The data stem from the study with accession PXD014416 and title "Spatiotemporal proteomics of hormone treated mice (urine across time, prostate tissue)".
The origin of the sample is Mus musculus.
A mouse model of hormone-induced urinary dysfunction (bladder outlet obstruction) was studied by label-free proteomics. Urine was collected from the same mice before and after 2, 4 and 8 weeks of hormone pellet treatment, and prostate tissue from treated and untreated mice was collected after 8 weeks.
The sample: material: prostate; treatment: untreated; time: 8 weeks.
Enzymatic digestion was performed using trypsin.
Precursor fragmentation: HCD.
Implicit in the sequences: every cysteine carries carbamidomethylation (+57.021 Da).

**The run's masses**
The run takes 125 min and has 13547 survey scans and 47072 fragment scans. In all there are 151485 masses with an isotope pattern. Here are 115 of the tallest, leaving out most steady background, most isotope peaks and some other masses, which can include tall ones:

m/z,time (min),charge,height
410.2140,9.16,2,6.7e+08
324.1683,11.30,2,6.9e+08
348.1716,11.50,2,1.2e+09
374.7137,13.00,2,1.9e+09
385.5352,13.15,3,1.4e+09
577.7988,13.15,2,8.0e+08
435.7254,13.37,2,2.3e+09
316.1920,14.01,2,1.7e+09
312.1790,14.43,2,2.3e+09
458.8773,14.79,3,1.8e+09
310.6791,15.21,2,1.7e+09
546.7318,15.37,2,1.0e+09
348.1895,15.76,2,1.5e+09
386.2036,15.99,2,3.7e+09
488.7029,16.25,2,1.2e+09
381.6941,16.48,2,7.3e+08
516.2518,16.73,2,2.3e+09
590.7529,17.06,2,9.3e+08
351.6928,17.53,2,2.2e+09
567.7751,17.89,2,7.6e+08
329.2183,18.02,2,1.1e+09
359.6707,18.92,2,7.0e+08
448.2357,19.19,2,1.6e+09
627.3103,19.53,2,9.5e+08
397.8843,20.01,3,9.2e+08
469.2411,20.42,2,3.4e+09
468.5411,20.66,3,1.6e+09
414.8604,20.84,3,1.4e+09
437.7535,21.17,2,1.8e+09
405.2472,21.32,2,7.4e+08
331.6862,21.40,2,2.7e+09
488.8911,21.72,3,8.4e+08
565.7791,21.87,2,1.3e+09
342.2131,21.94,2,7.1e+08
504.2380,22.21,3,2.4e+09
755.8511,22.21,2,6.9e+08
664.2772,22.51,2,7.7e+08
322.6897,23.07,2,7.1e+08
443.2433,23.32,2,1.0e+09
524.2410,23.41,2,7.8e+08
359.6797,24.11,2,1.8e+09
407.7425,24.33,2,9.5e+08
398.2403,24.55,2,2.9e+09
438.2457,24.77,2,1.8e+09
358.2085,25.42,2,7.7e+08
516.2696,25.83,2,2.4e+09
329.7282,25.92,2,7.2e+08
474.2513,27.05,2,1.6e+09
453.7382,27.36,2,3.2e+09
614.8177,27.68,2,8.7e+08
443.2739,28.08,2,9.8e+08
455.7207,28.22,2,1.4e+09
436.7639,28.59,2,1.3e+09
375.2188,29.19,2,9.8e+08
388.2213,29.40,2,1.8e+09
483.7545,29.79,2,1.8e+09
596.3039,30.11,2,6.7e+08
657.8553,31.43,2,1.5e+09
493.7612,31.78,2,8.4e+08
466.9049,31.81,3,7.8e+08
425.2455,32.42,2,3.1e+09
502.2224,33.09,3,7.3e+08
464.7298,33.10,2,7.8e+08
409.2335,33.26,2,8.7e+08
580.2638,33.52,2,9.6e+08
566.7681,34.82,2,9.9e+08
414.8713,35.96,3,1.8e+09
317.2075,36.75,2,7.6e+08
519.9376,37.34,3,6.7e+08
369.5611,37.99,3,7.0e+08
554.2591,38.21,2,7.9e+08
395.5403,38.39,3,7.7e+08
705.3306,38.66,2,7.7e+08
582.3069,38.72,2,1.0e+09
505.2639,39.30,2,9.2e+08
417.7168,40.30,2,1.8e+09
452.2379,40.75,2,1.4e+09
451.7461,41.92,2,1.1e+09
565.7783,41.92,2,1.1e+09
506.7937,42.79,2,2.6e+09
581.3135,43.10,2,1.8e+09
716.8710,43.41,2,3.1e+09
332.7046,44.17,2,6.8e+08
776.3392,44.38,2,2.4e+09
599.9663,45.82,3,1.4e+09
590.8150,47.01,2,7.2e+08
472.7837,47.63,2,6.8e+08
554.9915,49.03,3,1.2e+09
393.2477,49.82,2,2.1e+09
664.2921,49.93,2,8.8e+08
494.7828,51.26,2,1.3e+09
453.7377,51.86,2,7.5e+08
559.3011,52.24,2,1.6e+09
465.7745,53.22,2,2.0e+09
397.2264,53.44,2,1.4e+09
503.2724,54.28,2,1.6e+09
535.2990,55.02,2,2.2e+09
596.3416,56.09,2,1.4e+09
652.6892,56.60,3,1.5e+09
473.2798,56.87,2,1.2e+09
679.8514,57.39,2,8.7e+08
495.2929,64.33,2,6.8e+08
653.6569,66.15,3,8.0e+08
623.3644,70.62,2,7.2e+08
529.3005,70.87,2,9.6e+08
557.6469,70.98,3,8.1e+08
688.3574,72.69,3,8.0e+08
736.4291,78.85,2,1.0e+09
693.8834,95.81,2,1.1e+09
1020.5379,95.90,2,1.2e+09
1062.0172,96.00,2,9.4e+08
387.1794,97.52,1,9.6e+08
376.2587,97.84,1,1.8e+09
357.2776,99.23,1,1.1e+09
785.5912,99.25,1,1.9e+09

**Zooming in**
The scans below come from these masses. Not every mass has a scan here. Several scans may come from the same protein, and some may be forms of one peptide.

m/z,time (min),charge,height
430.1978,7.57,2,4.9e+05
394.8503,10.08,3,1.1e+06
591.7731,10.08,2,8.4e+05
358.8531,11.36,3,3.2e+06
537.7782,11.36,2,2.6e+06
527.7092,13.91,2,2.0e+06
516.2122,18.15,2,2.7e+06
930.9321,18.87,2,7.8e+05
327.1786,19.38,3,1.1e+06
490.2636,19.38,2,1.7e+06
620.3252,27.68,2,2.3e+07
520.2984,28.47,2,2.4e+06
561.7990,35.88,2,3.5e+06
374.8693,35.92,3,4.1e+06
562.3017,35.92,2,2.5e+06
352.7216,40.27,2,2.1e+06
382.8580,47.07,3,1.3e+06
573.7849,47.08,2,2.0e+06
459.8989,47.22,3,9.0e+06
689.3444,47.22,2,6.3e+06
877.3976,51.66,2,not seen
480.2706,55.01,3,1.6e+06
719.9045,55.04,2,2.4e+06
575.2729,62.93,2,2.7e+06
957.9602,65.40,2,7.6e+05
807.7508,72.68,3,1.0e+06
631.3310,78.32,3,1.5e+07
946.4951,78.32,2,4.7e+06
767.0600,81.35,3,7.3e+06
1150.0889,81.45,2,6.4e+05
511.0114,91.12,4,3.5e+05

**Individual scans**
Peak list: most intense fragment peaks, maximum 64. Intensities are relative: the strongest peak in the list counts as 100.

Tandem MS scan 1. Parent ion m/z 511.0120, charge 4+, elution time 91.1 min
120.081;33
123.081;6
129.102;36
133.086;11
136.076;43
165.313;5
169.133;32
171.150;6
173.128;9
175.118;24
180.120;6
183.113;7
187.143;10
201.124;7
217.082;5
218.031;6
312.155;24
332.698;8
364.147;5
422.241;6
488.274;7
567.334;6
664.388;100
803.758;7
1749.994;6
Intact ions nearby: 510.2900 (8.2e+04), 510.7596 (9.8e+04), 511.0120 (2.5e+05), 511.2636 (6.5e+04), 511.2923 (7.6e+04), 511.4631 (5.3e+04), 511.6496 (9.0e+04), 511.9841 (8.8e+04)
Best match: GVLSDFMTDVPVDPGVVHR picked at isotope +1
Confidence in the match: low
Annotation:
- y6, 664.39
- a2, 129.10
- imm F, 120.08
- y1, 175.12
- internal DVP, 312.16
- internal LS-CO, 173.13
- y6^2+, 332.70
- internal LS, 201.12
- y9^2+, 488.27
- internal LS-H2O, 183.11
- y5, 567.33
- internal TD, 217.08

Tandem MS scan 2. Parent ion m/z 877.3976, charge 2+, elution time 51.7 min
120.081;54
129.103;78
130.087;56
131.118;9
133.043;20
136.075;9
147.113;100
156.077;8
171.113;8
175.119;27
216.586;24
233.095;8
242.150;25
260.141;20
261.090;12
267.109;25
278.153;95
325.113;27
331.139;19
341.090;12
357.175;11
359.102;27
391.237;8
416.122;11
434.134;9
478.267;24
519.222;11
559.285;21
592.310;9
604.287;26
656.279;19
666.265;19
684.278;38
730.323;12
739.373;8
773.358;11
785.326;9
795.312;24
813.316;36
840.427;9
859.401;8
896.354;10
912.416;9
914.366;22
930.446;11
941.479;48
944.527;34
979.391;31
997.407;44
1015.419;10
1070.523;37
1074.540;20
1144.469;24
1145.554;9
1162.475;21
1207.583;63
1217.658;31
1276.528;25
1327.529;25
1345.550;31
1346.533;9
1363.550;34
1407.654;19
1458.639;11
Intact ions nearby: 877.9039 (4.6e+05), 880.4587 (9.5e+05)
Best match: ESCGIHETTFNSIMK
Confidence in the match: high
Annotation:
- y1, 147.11
- y2, 278.15
- y1-H2O, 129.10
- y10, 1207.58
- y1-NH3, 130.09
- imm F, 120.08
- y8, 941.48
- b9-H2O, 997.41
- b6, 684.28
- y9, 1070.52
- b7, 813.32
- b12, 1363.55
- b12-H2O, 1345.55
- b3-H2O, 359.10
- y10^2+, 604.29
- internal HE, 267.11
- b11, 1276.53
- b10-H2O, 1144.47
- b7-H2O, 795.31
- y4, 478.27
- b8, 914.37
- b10, 1162.48
- y2-H2O, 260.14
- imm C(cam), 133.04
- b6-H2O, 666.27
- a6, 656.28
- b13-NH3^2+, 730.32
- b13-H2O, 1458.64
- b4-H2O, 416.12
- b9, 1015.42
- b8-H2O, 896.35
- b12-NH3, 1346.53
- y5, 592.31
- y7, 840.43
- b4, 434.13
- a7, 785.33
- y6, 739.37
- y3, 391.24
- internal GI, 171.11

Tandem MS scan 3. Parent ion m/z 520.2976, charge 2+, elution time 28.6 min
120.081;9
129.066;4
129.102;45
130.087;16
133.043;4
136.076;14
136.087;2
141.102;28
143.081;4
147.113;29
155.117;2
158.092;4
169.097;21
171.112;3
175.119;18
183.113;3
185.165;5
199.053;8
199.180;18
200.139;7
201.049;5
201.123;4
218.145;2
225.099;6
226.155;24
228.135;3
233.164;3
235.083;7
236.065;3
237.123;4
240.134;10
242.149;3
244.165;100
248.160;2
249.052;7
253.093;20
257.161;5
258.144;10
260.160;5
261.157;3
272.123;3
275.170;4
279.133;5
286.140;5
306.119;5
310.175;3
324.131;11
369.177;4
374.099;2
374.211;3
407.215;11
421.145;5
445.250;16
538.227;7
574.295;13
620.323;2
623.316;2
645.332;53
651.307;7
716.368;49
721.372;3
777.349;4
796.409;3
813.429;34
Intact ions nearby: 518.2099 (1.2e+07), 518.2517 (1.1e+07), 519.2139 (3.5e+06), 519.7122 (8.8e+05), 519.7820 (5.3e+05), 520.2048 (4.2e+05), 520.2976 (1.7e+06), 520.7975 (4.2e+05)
Best match: LLPAAEAQAR
Confidence in the match: high
Annotation:
- y6, 645.33
- y7, 716.37
- y8, 813.43
- y1, 175.12
- a2, 199.18
- y4, 445.25
- y5, 574.30
- y8^2+, 407.22
- internal PAA, 240.13
- y1-NH3, 158.09
- internal PAAE, 369.18
- internal AAE, 272.12
- y3, 374.21

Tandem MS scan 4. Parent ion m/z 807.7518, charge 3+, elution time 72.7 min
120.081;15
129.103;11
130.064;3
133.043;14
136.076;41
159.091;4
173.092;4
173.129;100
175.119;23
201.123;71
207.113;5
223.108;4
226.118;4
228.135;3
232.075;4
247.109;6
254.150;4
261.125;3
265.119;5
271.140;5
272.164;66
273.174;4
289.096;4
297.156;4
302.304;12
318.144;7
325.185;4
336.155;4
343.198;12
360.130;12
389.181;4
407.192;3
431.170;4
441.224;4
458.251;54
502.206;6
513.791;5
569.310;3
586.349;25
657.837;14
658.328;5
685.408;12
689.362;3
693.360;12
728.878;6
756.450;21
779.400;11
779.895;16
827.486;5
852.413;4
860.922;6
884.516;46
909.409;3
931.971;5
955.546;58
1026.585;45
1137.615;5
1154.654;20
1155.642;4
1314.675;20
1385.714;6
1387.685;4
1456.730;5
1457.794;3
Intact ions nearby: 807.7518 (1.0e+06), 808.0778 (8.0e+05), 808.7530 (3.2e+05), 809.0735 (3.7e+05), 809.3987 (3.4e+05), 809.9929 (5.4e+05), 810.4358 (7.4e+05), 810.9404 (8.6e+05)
Best match: unidentified

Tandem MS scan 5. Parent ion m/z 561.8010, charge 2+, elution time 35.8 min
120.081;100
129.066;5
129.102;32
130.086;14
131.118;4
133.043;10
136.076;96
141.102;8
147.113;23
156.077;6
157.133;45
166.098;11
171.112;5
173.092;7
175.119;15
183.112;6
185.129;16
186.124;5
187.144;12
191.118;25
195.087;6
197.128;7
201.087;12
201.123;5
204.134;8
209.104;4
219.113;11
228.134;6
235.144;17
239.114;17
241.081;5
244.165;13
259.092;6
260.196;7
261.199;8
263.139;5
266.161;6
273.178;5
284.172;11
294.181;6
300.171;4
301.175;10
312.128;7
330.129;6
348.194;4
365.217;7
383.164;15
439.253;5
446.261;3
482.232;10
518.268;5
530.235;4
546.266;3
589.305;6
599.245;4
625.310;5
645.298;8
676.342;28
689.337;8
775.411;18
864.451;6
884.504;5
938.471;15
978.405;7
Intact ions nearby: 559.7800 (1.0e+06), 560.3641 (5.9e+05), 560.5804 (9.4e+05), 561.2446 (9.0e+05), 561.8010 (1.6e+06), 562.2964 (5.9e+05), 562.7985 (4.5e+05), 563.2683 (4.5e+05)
Best match: ALYVSSHAFK
Confidence in the match: high
Annotation:
- imm F, 120.08
- imm Y, 136.08
- a2, 157.13
- y1-H2O, 129.10
- y6, 676.34
- internal AF-CO, 191.12
- y1, 147.11
- y7, 775.41
- internal YV-CO, 235.14
- b2, 185.13
- y8, 938.47
- y1-NH3, 130.09
- internal AF, 219.11
- y3, 365.22
- internal SSH, 312.13
- y5, 589.31
- y2, 294.18
- internal YV, 263.14
- internal HA, 209.10
- b3, 348.19

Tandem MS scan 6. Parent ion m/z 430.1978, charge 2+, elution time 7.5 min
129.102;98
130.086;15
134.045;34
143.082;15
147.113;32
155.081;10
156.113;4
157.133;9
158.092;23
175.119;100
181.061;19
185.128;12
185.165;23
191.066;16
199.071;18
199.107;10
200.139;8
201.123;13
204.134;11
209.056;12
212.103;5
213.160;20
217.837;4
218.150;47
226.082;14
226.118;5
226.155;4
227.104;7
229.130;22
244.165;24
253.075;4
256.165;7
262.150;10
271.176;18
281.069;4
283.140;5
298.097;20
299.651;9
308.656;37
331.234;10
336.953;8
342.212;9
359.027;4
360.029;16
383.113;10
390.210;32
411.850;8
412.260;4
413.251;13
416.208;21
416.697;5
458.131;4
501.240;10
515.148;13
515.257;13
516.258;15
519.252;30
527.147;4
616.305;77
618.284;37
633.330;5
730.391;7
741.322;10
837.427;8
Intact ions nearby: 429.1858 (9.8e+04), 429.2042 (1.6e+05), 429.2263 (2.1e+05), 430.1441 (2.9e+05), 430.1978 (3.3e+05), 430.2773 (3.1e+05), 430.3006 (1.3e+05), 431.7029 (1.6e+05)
Best match: ENPEQSR
Confidence in the match: high
Annotation:
- y1, 175.12
- y5, 616.31
- y5^2+, 308.66
- y3, 390.21
- y4, 519.25
- y1-NH3, 158.09
- b2-H2O, 226.08
- y2, 262.15
- y4-H2O, 501.24
- y5-H2O^2+, 299.65

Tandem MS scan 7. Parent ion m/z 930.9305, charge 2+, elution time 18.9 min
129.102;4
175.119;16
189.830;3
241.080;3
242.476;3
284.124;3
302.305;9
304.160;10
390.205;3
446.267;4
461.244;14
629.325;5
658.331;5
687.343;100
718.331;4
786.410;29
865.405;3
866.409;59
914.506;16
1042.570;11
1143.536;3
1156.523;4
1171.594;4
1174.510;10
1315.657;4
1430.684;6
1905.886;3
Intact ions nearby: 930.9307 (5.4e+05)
Best match: ATEEDGSEQKVPEATNR
Confidence in the match: high
Annotation:
- y6, 687.34
- y7, 786.41
- y8, 914.51
- y1, 175.12
- y4, 461.24
- y9, 1042.57
- b11, 1174.51
- y13, 1430.68
- y12^2+, 658.33
- y10, 1171.59
- y12, 1315.66
- b11-H2O, 1156.52
- b3-H2O, 284.12
- y3, 390.21

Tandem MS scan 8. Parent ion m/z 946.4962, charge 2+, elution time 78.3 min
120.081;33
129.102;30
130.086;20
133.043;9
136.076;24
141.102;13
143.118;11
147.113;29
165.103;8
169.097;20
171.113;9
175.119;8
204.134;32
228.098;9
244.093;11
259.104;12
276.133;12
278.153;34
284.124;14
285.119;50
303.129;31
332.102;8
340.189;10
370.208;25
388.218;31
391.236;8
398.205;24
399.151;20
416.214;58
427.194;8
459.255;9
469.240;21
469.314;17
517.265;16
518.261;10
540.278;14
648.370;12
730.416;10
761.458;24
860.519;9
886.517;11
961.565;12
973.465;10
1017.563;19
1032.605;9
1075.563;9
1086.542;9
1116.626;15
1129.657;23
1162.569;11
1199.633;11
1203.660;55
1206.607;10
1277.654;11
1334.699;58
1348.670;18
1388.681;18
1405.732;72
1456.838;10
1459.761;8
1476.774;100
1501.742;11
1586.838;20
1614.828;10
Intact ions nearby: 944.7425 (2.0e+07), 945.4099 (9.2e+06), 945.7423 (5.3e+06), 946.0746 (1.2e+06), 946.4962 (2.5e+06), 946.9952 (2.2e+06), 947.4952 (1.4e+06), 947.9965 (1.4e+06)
Best match: SGTGIAAMSVMRPELIMK
Confidence in the match: high
Annotation:
- y13, 1476.77
- y12, 1405.73
- b5, 416.21
- y11, 1334.70
- y10, 1203.66
- b4-H2O, 285.12
- y2, 278.15
- b4, 303.13
- a5, 388.22
- y1-H2O, 129.10
- y1, 147.11
- b5-H2O, 398.21
- b6-H2O, 469.24
- y1-NH3, 130.09
- a16, 1586.84
- y8, 1017.56
- y9, 1116.63
- b7-H2O, 540.28
- b15, 1501.74
- b12, 1162.57
- internal GI-CO, 143.12
- y7, 886.52
- internal PEL, 340.19
- b16, 1614.83
- y6, 730.42
- internal GI, 171.11
- b3-H2O, 228.10
- y13-NH3, 1459.76
- y3, 391.24

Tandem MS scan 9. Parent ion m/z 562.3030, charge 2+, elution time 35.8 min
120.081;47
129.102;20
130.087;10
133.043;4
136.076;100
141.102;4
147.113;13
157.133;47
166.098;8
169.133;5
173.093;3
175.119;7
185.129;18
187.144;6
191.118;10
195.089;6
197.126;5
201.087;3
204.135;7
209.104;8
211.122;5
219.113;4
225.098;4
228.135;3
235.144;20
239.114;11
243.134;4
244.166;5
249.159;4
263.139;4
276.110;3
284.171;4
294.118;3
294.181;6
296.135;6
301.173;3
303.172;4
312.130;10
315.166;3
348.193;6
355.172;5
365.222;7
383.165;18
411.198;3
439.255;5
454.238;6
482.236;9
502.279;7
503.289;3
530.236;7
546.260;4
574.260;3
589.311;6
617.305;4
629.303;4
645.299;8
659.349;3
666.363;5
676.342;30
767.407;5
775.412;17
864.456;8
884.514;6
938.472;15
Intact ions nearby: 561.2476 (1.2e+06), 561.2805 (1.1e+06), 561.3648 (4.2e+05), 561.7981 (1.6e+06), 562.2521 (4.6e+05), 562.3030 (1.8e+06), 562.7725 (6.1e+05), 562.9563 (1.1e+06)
Best match: ALYVSSHAFK picked at isotope +1
Confidence in the match: high
Annotation:
- imm Y, 136.08
- imm F, 120.08
- a2, 157.13
- y6, 676.34
- internal YV-CO, 235.14
- y1-H2O, 129.10
- b2, 185.13
- internal SSHA, 383.17
- y7, 775.41
- y8, 938.47
- y1, 147.11
- internal AF-CO, 191.12
- internal SSH, 312.13
- y1-NH3, 130.09
- internal HA, 209.10
- y3, 365.22
- y4, 502.28
- y5, 589.31
- y2, 294.18
- internal SHA, 296.14
- b3, 348.19
- internal AF, 219.11
- internal YV, 263.14
- internal SH, 225.10
- internal SSH-H2O, 294.12
- internal VSSH, 411.20

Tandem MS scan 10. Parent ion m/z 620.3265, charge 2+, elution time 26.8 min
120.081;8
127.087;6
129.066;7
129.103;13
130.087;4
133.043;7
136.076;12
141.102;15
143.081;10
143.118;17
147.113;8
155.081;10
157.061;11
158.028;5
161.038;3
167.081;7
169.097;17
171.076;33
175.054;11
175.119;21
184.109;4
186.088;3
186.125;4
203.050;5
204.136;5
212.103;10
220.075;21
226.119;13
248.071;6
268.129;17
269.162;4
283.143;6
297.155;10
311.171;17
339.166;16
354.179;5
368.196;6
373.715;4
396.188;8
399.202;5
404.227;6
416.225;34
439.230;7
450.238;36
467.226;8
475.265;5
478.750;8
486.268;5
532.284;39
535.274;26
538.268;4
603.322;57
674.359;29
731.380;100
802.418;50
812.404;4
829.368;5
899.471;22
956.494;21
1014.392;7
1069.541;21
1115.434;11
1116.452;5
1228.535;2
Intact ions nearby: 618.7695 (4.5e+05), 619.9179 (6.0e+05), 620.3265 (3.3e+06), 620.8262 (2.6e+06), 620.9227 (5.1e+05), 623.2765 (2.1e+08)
Best match: none found

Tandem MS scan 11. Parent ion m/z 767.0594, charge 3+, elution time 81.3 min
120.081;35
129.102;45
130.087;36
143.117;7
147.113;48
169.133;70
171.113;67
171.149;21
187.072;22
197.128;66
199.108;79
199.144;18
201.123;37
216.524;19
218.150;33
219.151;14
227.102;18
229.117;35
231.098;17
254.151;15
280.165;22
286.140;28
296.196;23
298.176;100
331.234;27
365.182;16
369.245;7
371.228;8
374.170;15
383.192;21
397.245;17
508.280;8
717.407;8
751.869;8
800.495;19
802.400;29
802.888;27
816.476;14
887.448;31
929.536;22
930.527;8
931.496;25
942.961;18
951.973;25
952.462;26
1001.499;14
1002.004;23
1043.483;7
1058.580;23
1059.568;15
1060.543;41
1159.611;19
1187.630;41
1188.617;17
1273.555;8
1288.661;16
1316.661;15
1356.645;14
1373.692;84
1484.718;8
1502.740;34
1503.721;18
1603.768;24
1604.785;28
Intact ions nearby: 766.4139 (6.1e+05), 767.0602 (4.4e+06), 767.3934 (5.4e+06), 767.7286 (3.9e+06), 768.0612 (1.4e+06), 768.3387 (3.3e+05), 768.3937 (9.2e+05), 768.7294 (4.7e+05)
Best match: TPVVEGLTEGEEEELRAELAK
Confidence in the match: high
Annotation:
- b3, 298.18
- y12, 1373.69
- b2, 199.11
- internal PV-CO, 169.13
- a2, 171.11
- internal PV, 197.13
- y1, 147.11
- y1-H2O, 129.10
- y10, 1187.63
- y2-NH3, 201.12
- y1-NH3, 130.09
- internal VE, 229.12
- y13, 1502.74
- y2, 218.15
- y16^2+, 887.45
- y14^2+, 802.40
- internal VEG, 286.14
- y14 M+1, 1604.79
- y3, 331.23
- y17^2+, 951.97
- y14, 1603.77
- y18^2+ M+1, 1002.00
- y9, 1058.58
- internal PVV, 296.20
- internal EG, 187.07
- y8, 929.54
- b3-H2O, 280.17
- internal VV-CO, 171.15
- y7, 800.50
- internal VV, 199.14
- y17-H2O^2+, 942.96
- b4, 397.25
- internal TE, 231.10
- y11, 1316.66
- y18^2+, 1001.50
- y12-NH3, 1356.65
- b5-H2O, 508.28
- y13-H2O, 1484.72
- y13^2+, 751.87

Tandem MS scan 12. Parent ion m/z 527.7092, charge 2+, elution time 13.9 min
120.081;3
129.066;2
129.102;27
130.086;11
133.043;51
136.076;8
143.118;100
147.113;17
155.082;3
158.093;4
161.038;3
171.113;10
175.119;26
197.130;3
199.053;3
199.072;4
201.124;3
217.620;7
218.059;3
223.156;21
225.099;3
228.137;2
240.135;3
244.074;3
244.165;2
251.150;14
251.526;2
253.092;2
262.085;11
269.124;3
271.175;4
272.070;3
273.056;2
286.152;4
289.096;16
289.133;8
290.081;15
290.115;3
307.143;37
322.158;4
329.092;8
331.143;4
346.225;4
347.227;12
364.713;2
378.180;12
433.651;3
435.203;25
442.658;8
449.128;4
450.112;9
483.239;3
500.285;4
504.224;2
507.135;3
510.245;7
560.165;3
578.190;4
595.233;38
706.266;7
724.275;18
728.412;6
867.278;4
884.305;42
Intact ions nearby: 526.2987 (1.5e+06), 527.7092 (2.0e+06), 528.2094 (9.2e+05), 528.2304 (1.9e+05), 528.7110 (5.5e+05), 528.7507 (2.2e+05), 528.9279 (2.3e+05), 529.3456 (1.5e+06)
Best match: GICECGACK
Confidence in the match: high
Annotation:
- a2, 143.12
- imm C(cam), 133.04
- y7, 884.31
- y5, 595.23
- y2, 307.14
- y1-H2O, 129.10
- y4, 435.20
- y6, 724.28
- y1, 147.11
- internal CGA, 289.10
- internal CE, 290.08
- y3, 378.18
- internal CE-CO, 262.09
- y1-NH3, 130.09
- b2, 171.11
- internal CEC, 450.11
- y2-H2O, 289.13
- y7^2+, 442.66
- y6-H2O, 706.27
- b3, 331.14
- internal CGAC, 449.13
- y7-NH3, 867.28
- internal CE-H2O, 272.07
- internal CECG, 507.14
- internal CG, 218.06
- y2-NH3, 290.12
- y7-H2O^2+, 433.65
- internal GA, 129.07

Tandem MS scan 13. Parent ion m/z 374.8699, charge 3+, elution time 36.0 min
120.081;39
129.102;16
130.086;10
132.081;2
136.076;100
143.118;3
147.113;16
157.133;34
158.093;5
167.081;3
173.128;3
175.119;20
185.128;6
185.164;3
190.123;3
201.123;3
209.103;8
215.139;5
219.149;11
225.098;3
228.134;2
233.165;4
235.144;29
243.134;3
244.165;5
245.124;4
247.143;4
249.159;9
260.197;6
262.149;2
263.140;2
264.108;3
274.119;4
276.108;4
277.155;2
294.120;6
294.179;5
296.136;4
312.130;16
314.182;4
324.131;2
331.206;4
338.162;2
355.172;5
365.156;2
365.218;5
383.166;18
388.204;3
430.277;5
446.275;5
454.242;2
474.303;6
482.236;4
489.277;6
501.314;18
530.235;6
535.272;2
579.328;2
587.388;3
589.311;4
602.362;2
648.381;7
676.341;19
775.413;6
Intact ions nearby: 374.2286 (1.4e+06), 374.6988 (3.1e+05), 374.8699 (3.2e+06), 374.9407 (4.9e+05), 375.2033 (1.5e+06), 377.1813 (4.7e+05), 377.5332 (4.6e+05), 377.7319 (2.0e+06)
Same neutral mass as scan 5, at another charge and at about the same time. Shared peaks include scan 5's b2, y1, y2, y3, y5, y6 and y7.
Best match: ALYVSSHAFK
Confidence in the match: high
Annotation:
- imm Y, 136.08
- imm F, 120.08
- a2, 157.13
- internal YV-CO, 235.14
- y6, 676.34
- internal SSHA, 383.17
- y1-H2O, 129.10
- internal SSH, 312.13
- y1, 147.11
- y1-NH3, 130.09
- internal HA, 209.10
- internal SSH-H2O, 294.12
- y7, 775.41
- b2, 185.13
- y2, 294.18
- y3, 365.22
- y5, 589.31
- internal SHA, 296.14
- internal SH, 225.10
- y7^2+, 388.20
- y2-NH3, 277.16
- internal YV, 263.14
Likely also present: VFAVGVR [z=2] - y1 175.12, b2 247.14, y3 331.21, y4 430.28, y5 501.31, y6 648.38

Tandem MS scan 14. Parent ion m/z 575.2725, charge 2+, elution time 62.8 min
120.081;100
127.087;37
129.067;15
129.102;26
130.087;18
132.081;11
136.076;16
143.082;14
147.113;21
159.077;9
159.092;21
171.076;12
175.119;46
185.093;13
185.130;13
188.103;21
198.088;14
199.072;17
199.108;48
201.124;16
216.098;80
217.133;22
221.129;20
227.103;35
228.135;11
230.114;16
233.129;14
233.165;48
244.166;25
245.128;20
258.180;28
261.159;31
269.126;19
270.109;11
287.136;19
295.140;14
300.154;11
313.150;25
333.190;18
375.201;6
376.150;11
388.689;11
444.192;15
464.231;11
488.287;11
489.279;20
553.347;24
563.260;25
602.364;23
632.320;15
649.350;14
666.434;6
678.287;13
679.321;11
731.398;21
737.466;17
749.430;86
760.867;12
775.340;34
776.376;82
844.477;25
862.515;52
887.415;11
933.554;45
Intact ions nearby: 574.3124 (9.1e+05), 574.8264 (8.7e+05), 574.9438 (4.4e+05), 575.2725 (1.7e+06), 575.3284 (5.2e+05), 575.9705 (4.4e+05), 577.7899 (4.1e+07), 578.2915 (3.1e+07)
Best match: FPEPSQMWK
Confidence in the match: high
Annotation:
- imm F, 120.08
- y6, 776.38
- y1-H2O, 129.10
- internal PSQ, 313.15
- a2, 217.13
- imm W, 159.09
- y1, 147.11
- b2, 245.13
- y2, 333.19
- y1-NH3, 130.09
- internal PSQM, 444.19
- internal PSQ-H2O, 295.14
- y6^2+, 388.69
- y5, 679.32
- y7-H2O, 887.42
- y3, 464.23

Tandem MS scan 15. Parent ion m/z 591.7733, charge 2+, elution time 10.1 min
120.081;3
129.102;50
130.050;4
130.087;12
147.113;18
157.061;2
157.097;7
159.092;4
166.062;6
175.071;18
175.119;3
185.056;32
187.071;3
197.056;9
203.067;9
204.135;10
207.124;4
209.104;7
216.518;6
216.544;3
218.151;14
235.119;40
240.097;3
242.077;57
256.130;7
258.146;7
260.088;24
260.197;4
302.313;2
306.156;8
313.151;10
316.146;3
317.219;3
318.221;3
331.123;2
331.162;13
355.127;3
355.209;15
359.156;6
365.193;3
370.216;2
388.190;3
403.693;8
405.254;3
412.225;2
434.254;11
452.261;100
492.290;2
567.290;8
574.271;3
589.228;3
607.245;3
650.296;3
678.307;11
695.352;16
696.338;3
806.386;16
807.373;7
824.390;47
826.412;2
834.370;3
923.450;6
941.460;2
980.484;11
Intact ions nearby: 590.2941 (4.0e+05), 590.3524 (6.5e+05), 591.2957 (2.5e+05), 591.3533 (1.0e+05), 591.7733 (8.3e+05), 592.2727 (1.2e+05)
Best match: DSGVEQDPHAK
Confidence in the match: high
Annotation:
- y4, 452.26
- b3-H2O, 242.08
- y1-H2O, 129.10
- y7, 824.39
- internal PH, 235.12
- b2-H2O, 185.06
- b3, 260.09
- y1, 147.11
- a2, 175.07
- y7-H2O, 806.39
- y6, 695.35
- y3, 355.21
- y2, 218.15
- a4, 331.16
- y1-NH3, 130.09
- y4-H2O, 434.25
- y9, 980.48
- b2, 203.07
- y7-H2O^2+, 403.69
- internal PHA, 306.16
- y5, 567.29
- internal HA, 209.10
- internal GV, 157.10
- y7-NH3, 807.37
- b4, 359.16
- y8, 923.45
- internal PH-CO, 207.12

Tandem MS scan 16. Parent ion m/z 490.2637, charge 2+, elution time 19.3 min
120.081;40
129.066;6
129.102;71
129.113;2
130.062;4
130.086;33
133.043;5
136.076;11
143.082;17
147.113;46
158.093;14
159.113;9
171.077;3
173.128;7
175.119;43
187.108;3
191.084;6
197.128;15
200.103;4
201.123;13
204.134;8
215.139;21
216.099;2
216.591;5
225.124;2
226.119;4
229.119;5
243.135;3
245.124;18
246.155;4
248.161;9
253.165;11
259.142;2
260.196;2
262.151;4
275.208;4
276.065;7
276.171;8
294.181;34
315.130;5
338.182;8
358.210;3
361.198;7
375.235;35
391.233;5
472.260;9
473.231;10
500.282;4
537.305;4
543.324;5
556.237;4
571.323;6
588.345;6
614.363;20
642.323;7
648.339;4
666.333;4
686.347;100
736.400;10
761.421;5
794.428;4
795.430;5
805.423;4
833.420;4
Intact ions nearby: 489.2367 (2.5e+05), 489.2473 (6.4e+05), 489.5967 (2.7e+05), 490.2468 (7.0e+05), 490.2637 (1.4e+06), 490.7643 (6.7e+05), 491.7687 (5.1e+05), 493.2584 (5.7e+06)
Best match: IRETADFK
Confidence in the match: fairly high
Annotation:
- b6, 686.35
- y1-H2O, 129.10
- y1, 147.11
- imm F, 120.08
- y2, 294.18
- y1-NH3, 130.09
- b2-NH3, 253.17
- y2-H2O, 276.17
- b5, 571.32
- a5, 543.32
- b7, 833.42
- a7, 805.42
- b4, 500.28
- imm R, 129.11

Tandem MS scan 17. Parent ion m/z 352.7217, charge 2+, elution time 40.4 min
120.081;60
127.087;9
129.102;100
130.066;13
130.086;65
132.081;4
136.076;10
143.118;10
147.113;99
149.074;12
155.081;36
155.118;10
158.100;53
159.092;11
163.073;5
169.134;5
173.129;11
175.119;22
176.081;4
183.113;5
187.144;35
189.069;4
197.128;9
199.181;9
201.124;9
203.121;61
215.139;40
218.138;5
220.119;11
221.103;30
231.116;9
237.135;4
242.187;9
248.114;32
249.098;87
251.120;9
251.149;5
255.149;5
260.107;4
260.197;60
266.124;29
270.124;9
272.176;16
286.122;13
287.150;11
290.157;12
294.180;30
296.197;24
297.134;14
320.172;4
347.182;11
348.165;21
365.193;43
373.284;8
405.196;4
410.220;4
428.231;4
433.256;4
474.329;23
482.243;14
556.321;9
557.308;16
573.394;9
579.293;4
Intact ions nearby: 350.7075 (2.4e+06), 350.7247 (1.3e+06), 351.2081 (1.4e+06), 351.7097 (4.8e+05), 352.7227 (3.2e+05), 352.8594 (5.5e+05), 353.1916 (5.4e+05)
Best match: no reliable match

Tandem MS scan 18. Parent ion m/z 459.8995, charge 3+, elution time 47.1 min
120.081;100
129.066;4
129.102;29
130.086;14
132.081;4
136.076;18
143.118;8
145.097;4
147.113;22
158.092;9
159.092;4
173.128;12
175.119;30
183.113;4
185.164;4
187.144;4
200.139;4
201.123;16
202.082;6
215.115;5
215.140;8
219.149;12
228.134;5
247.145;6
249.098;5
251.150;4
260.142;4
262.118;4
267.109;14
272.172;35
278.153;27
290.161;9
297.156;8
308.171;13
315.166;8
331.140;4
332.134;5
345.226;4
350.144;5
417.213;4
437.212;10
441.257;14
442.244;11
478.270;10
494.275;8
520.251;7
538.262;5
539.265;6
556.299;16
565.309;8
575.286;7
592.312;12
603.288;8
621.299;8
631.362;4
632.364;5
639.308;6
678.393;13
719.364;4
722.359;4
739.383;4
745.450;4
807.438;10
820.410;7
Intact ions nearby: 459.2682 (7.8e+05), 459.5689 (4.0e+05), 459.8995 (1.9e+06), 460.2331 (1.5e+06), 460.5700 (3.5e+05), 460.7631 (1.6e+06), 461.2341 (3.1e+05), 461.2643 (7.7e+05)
Relative to scan 2, the neutral mass is about 376.10 Da lighter. The peaks in common include that scan's y1, y2, y4, y5 and y6. Moved by the same mass: that scan's b6 to 308.17 (b3 here), b7 to 437.21 (b4 here), b8 to 538.26 (b5 here), b9 to 639.31 (b6 here).
Best match: GIHETTFNSIMK
Confidence in the match: high
Annotation:
- imm F, 120.08
- y1-H2O, 129.10
- y2, 278.15
- y1, 147.11
- y1-NH3, 130.09
- b3, 308.17
- y5, 592.31
- y4, 478.27
- b4, 437.21
- b3-H2O, 290.16
- internal NSI-H2O, 297.16
- internal NSI, 315.17
- b6-H2O, 621.30
- a2, 143.12
- b5-H2O, 520.25
- y5-NH3, 575.29
- b6, 639.31
- b5, 538.26
- y6, 739.38
- y2-H2O, 260.14
- y6-NH3, 722.36

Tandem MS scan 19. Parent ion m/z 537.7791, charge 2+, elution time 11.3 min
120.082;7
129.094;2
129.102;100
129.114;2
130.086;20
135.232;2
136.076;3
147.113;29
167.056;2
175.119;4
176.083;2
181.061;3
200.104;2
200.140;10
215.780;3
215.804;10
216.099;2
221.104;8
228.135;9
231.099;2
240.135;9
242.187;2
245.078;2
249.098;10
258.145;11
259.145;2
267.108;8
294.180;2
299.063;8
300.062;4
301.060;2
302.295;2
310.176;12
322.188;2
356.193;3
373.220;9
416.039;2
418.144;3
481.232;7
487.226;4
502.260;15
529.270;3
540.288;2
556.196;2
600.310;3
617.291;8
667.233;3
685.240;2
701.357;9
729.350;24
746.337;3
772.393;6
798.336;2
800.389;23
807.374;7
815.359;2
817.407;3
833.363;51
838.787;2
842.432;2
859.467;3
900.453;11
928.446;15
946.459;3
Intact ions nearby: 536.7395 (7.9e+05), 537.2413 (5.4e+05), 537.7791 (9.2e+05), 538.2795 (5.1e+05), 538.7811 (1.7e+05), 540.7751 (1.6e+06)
Best match: SQDRLEAQK
Confidence in the match: high
Annotation:
- y1-H2O, 129.10
- y1, 147.11
- b6, 729.35
- b7, 800.39
- y1-NH3, 130.09
- b8, 928.45
- a8, 900.45
- y2-NH3, 258.15
- a6, 701.36
- a7, 772.39
- b4, 487.23
- parent-NH3^2+, 529.27
- b5, 600.31
- y7, 859.47
- imm R, 129.11
- y7-NH3, 842.43
- b2, 216.10

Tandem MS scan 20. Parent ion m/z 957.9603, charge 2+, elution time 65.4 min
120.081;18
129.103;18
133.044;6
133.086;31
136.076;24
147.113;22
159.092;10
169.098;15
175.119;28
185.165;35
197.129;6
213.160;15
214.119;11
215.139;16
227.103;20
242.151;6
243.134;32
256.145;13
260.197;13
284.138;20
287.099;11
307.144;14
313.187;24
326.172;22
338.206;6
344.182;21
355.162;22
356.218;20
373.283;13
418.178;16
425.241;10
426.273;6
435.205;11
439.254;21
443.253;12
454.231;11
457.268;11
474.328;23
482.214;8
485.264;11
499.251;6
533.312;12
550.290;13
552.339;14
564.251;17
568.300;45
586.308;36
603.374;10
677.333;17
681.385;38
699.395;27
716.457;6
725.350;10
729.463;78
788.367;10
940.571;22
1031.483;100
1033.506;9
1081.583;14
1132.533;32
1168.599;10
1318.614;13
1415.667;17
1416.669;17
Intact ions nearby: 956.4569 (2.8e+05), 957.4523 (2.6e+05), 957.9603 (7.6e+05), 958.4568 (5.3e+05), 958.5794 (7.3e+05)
Best match: not identified

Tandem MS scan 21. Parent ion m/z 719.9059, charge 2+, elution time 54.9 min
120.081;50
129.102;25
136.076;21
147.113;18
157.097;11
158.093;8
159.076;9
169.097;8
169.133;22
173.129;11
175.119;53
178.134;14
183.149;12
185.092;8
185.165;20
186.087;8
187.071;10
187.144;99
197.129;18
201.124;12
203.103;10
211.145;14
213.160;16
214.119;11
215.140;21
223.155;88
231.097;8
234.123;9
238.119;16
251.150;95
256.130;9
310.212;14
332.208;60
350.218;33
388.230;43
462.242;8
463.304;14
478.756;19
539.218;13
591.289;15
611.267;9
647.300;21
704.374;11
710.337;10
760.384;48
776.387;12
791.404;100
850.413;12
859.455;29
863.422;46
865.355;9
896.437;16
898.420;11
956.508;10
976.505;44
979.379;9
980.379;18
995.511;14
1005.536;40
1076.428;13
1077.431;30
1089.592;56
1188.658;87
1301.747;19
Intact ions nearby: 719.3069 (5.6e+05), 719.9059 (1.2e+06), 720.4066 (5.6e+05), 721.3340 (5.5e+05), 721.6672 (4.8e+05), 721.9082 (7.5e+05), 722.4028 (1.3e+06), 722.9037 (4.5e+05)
Best match: HLVLLSSVSDAAAR
Confidence in the match: high
Annotation:
- b2, 251.15
- a2, 223.16
- y12, 1188.66
- b3-H2O, 332.21
- y11, 1089.59
- y1, 175.12
- y9, 863.42
- y10, 976.51
- y4, 388.23
- b3, 350.22
- internal LV-CO, 185.17
- y13, 1301.75
- internal LV, 213.16
- b4, 463.30
- y8, 776.39
- internal LS, 201.12
- internal AAA, 214.12
- internal LS-CO, 173.13
- internal DA, 187.07
- internal DA-CO, 159.08
- y1-NH3, 158.09

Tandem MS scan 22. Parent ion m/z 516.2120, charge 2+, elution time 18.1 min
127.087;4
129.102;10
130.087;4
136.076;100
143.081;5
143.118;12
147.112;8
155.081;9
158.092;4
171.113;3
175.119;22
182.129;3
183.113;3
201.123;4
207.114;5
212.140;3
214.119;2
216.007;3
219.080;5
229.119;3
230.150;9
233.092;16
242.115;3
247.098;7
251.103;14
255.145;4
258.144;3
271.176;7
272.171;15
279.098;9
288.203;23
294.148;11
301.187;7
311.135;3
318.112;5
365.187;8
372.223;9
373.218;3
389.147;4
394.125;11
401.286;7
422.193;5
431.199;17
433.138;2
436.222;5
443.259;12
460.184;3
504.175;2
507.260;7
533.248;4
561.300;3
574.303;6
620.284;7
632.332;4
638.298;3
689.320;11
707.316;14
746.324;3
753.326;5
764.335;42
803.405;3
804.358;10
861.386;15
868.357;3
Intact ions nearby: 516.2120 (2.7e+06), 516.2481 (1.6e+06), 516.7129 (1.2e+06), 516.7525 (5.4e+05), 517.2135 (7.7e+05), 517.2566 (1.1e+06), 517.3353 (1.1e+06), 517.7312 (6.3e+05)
Best match: YDDMAAAM[Oxidation]K
Confidence in the match: high
Annotation:
- imm Y, 136.08
- a2, 251.10
- y5-CH4SO, 443.26
- b3, 394.13
- y2, 294.15
- y1-H2O, 129.10
- y8-CH4SO, 804.36
- b2, 279.10
- y2-CH4SO, 230.15
- y4-CH4SO, 372.22
- y1, 147.11
- y3, 365.19
- y5, 507.26
- y3-CH4SO, 301.19
- y6-CH4SO, 574.30
- internal DMA, 318.11
- y4, 436.22
- y7, 753.33
- y1-NH3, 130.09
- internal DMAA, 389.15
- y6, 638.30
- y8, 868.36
- internal DDMA, 433.14
- internal AAA, 214.12

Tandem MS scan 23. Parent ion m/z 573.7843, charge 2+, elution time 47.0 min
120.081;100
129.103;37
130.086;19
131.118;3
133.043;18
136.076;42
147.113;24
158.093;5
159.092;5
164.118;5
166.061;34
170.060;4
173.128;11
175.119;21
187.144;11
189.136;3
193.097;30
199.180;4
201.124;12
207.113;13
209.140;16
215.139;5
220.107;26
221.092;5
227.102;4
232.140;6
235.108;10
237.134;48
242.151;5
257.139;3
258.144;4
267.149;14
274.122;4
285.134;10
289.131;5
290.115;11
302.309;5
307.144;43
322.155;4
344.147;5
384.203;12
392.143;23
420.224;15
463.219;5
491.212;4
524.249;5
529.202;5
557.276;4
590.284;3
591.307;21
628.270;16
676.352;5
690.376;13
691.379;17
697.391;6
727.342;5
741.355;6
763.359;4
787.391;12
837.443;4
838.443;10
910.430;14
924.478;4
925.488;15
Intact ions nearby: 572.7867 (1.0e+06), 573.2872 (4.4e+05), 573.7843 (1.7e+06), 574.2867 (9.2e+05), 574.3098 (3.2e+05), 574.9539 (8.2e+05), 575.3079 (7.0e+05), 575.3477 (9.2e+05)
Best match: VHFEDVLCK
Confidence in the match: high
Annotation:
- imm F, 120.08
- b2, 237.13
- y2, 307.14
- y1-H2O, 129.10
- y1, 147.11
- internal FED, 392.14
- y1-NH3, 130.09
- imm C(cam), 133.04
- b5, 628.27
- a2, 209.14
- y3, 420.22
- y7, 910.43
- b3, 384.20
- y2-NH3, 290.12
- b6, 727.34
- internal HFED, 529.20
- y8^2+, 524.25
- y2-H2O, 289.13
- internal EDV, 344.15
- internal FEDV, 491.21
- y6, 763.36

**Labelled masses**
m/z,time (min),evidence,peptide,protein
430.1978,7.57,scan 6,ENPEQSR,Serpinc1
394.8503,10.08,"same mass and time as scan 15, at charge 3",DSGVEQDPHAK,Txndc5
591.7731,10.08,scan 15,DSGVEQDPHAK,Txndc5
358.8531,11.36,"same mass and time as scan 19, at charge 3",SQDRLEAQK,Nucb1
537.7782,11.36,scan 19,SQDRLEAQK,Nucb1
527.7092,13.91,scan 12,GICECGACK,Itgb1
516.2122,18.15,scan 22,YDDMAAAM[Oxidation]K,Ywhag (or a close relative)
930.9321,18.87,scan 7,ATEEDGSEQKVPEATNR,Serpinc1
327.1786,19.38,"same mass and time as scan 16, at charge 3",IRETADFK,Flnb
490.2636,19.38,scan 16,IRETADFK,Flnb
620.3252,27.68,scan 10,unknown,-
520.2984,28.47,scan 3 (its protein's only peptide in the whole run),LLPAAEAQAR,Trim72 (rests on one peptide)
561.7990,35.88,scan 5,ALYVSSHAFK,AUMP (Q9EPV7)
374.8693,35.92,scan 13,ALYVSSHAFK,AUMP (Q9EPV7)
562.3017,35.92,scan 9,ALYVSSHAFK picked at isotope +1,AUMP (Q9EPV7)
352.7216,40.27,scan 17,unknown,-
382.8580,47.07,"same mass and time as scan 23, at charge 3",VHFEDVLCK,Niban2
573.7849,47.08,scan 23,VHFEDVLCK,Niban2
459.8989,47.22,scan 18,GIHETTFNSIMK,Actb (or a close relative)
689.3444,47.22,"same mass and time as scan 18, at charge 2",GIHETTFNSIMK,Actb (or a close relative)
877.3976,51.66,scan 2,ESCGIHETTFNSIMK,Actb (or a close relative)
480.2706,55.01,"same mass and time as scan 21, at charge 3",HLVLLSSVSDAAAR,Man2b1
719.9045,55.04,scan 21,HLVLLSSVSDAAAR,Man2b1
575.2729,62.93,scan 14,FPEPSQMWK,AUMP (Q9EPV7)
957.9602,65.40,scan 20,unknown,-
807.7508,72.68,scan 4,unknown,-
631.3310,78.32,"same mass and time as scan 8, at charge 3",SGTGIAAMSVMRPELIMK,Atp6v0c
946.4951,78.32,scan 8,SGTGIAAMSVMRPELIMK,Atp6v0c
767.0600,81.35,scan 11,TPVVEGLTEGEEEELRAELAK,Tpd52l2
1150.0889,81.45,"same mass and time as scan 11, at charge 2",TPVVEGLTEGEEEELRAELAK,Tpd52l2
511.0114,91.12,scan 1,GVLSDFMTDVPVDPGVVHR picked at isotope +1 (uncertain),"Tpd52l2, if the peptide is right"

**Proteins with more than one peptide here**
- Scans 2 and 18: 2 peptides of Actin, cytoplasmic 1 (Actb, P60710). These scans cover residues 270-284 of its 375 residues. Each could also come from a close relative.
- Scans 5, 9, 13 and 14: 2 peptides of AUMP (9530002B09Rik, Q9EPV7). These scans cover residues 83-92 and 109-117 of its 135 residues.
- Scans 6 and 7: 2 peptides of Antithrombin-III (Serpinc1, P32261). These scans cover residues 63-79 and 210-216 of its 465 residues.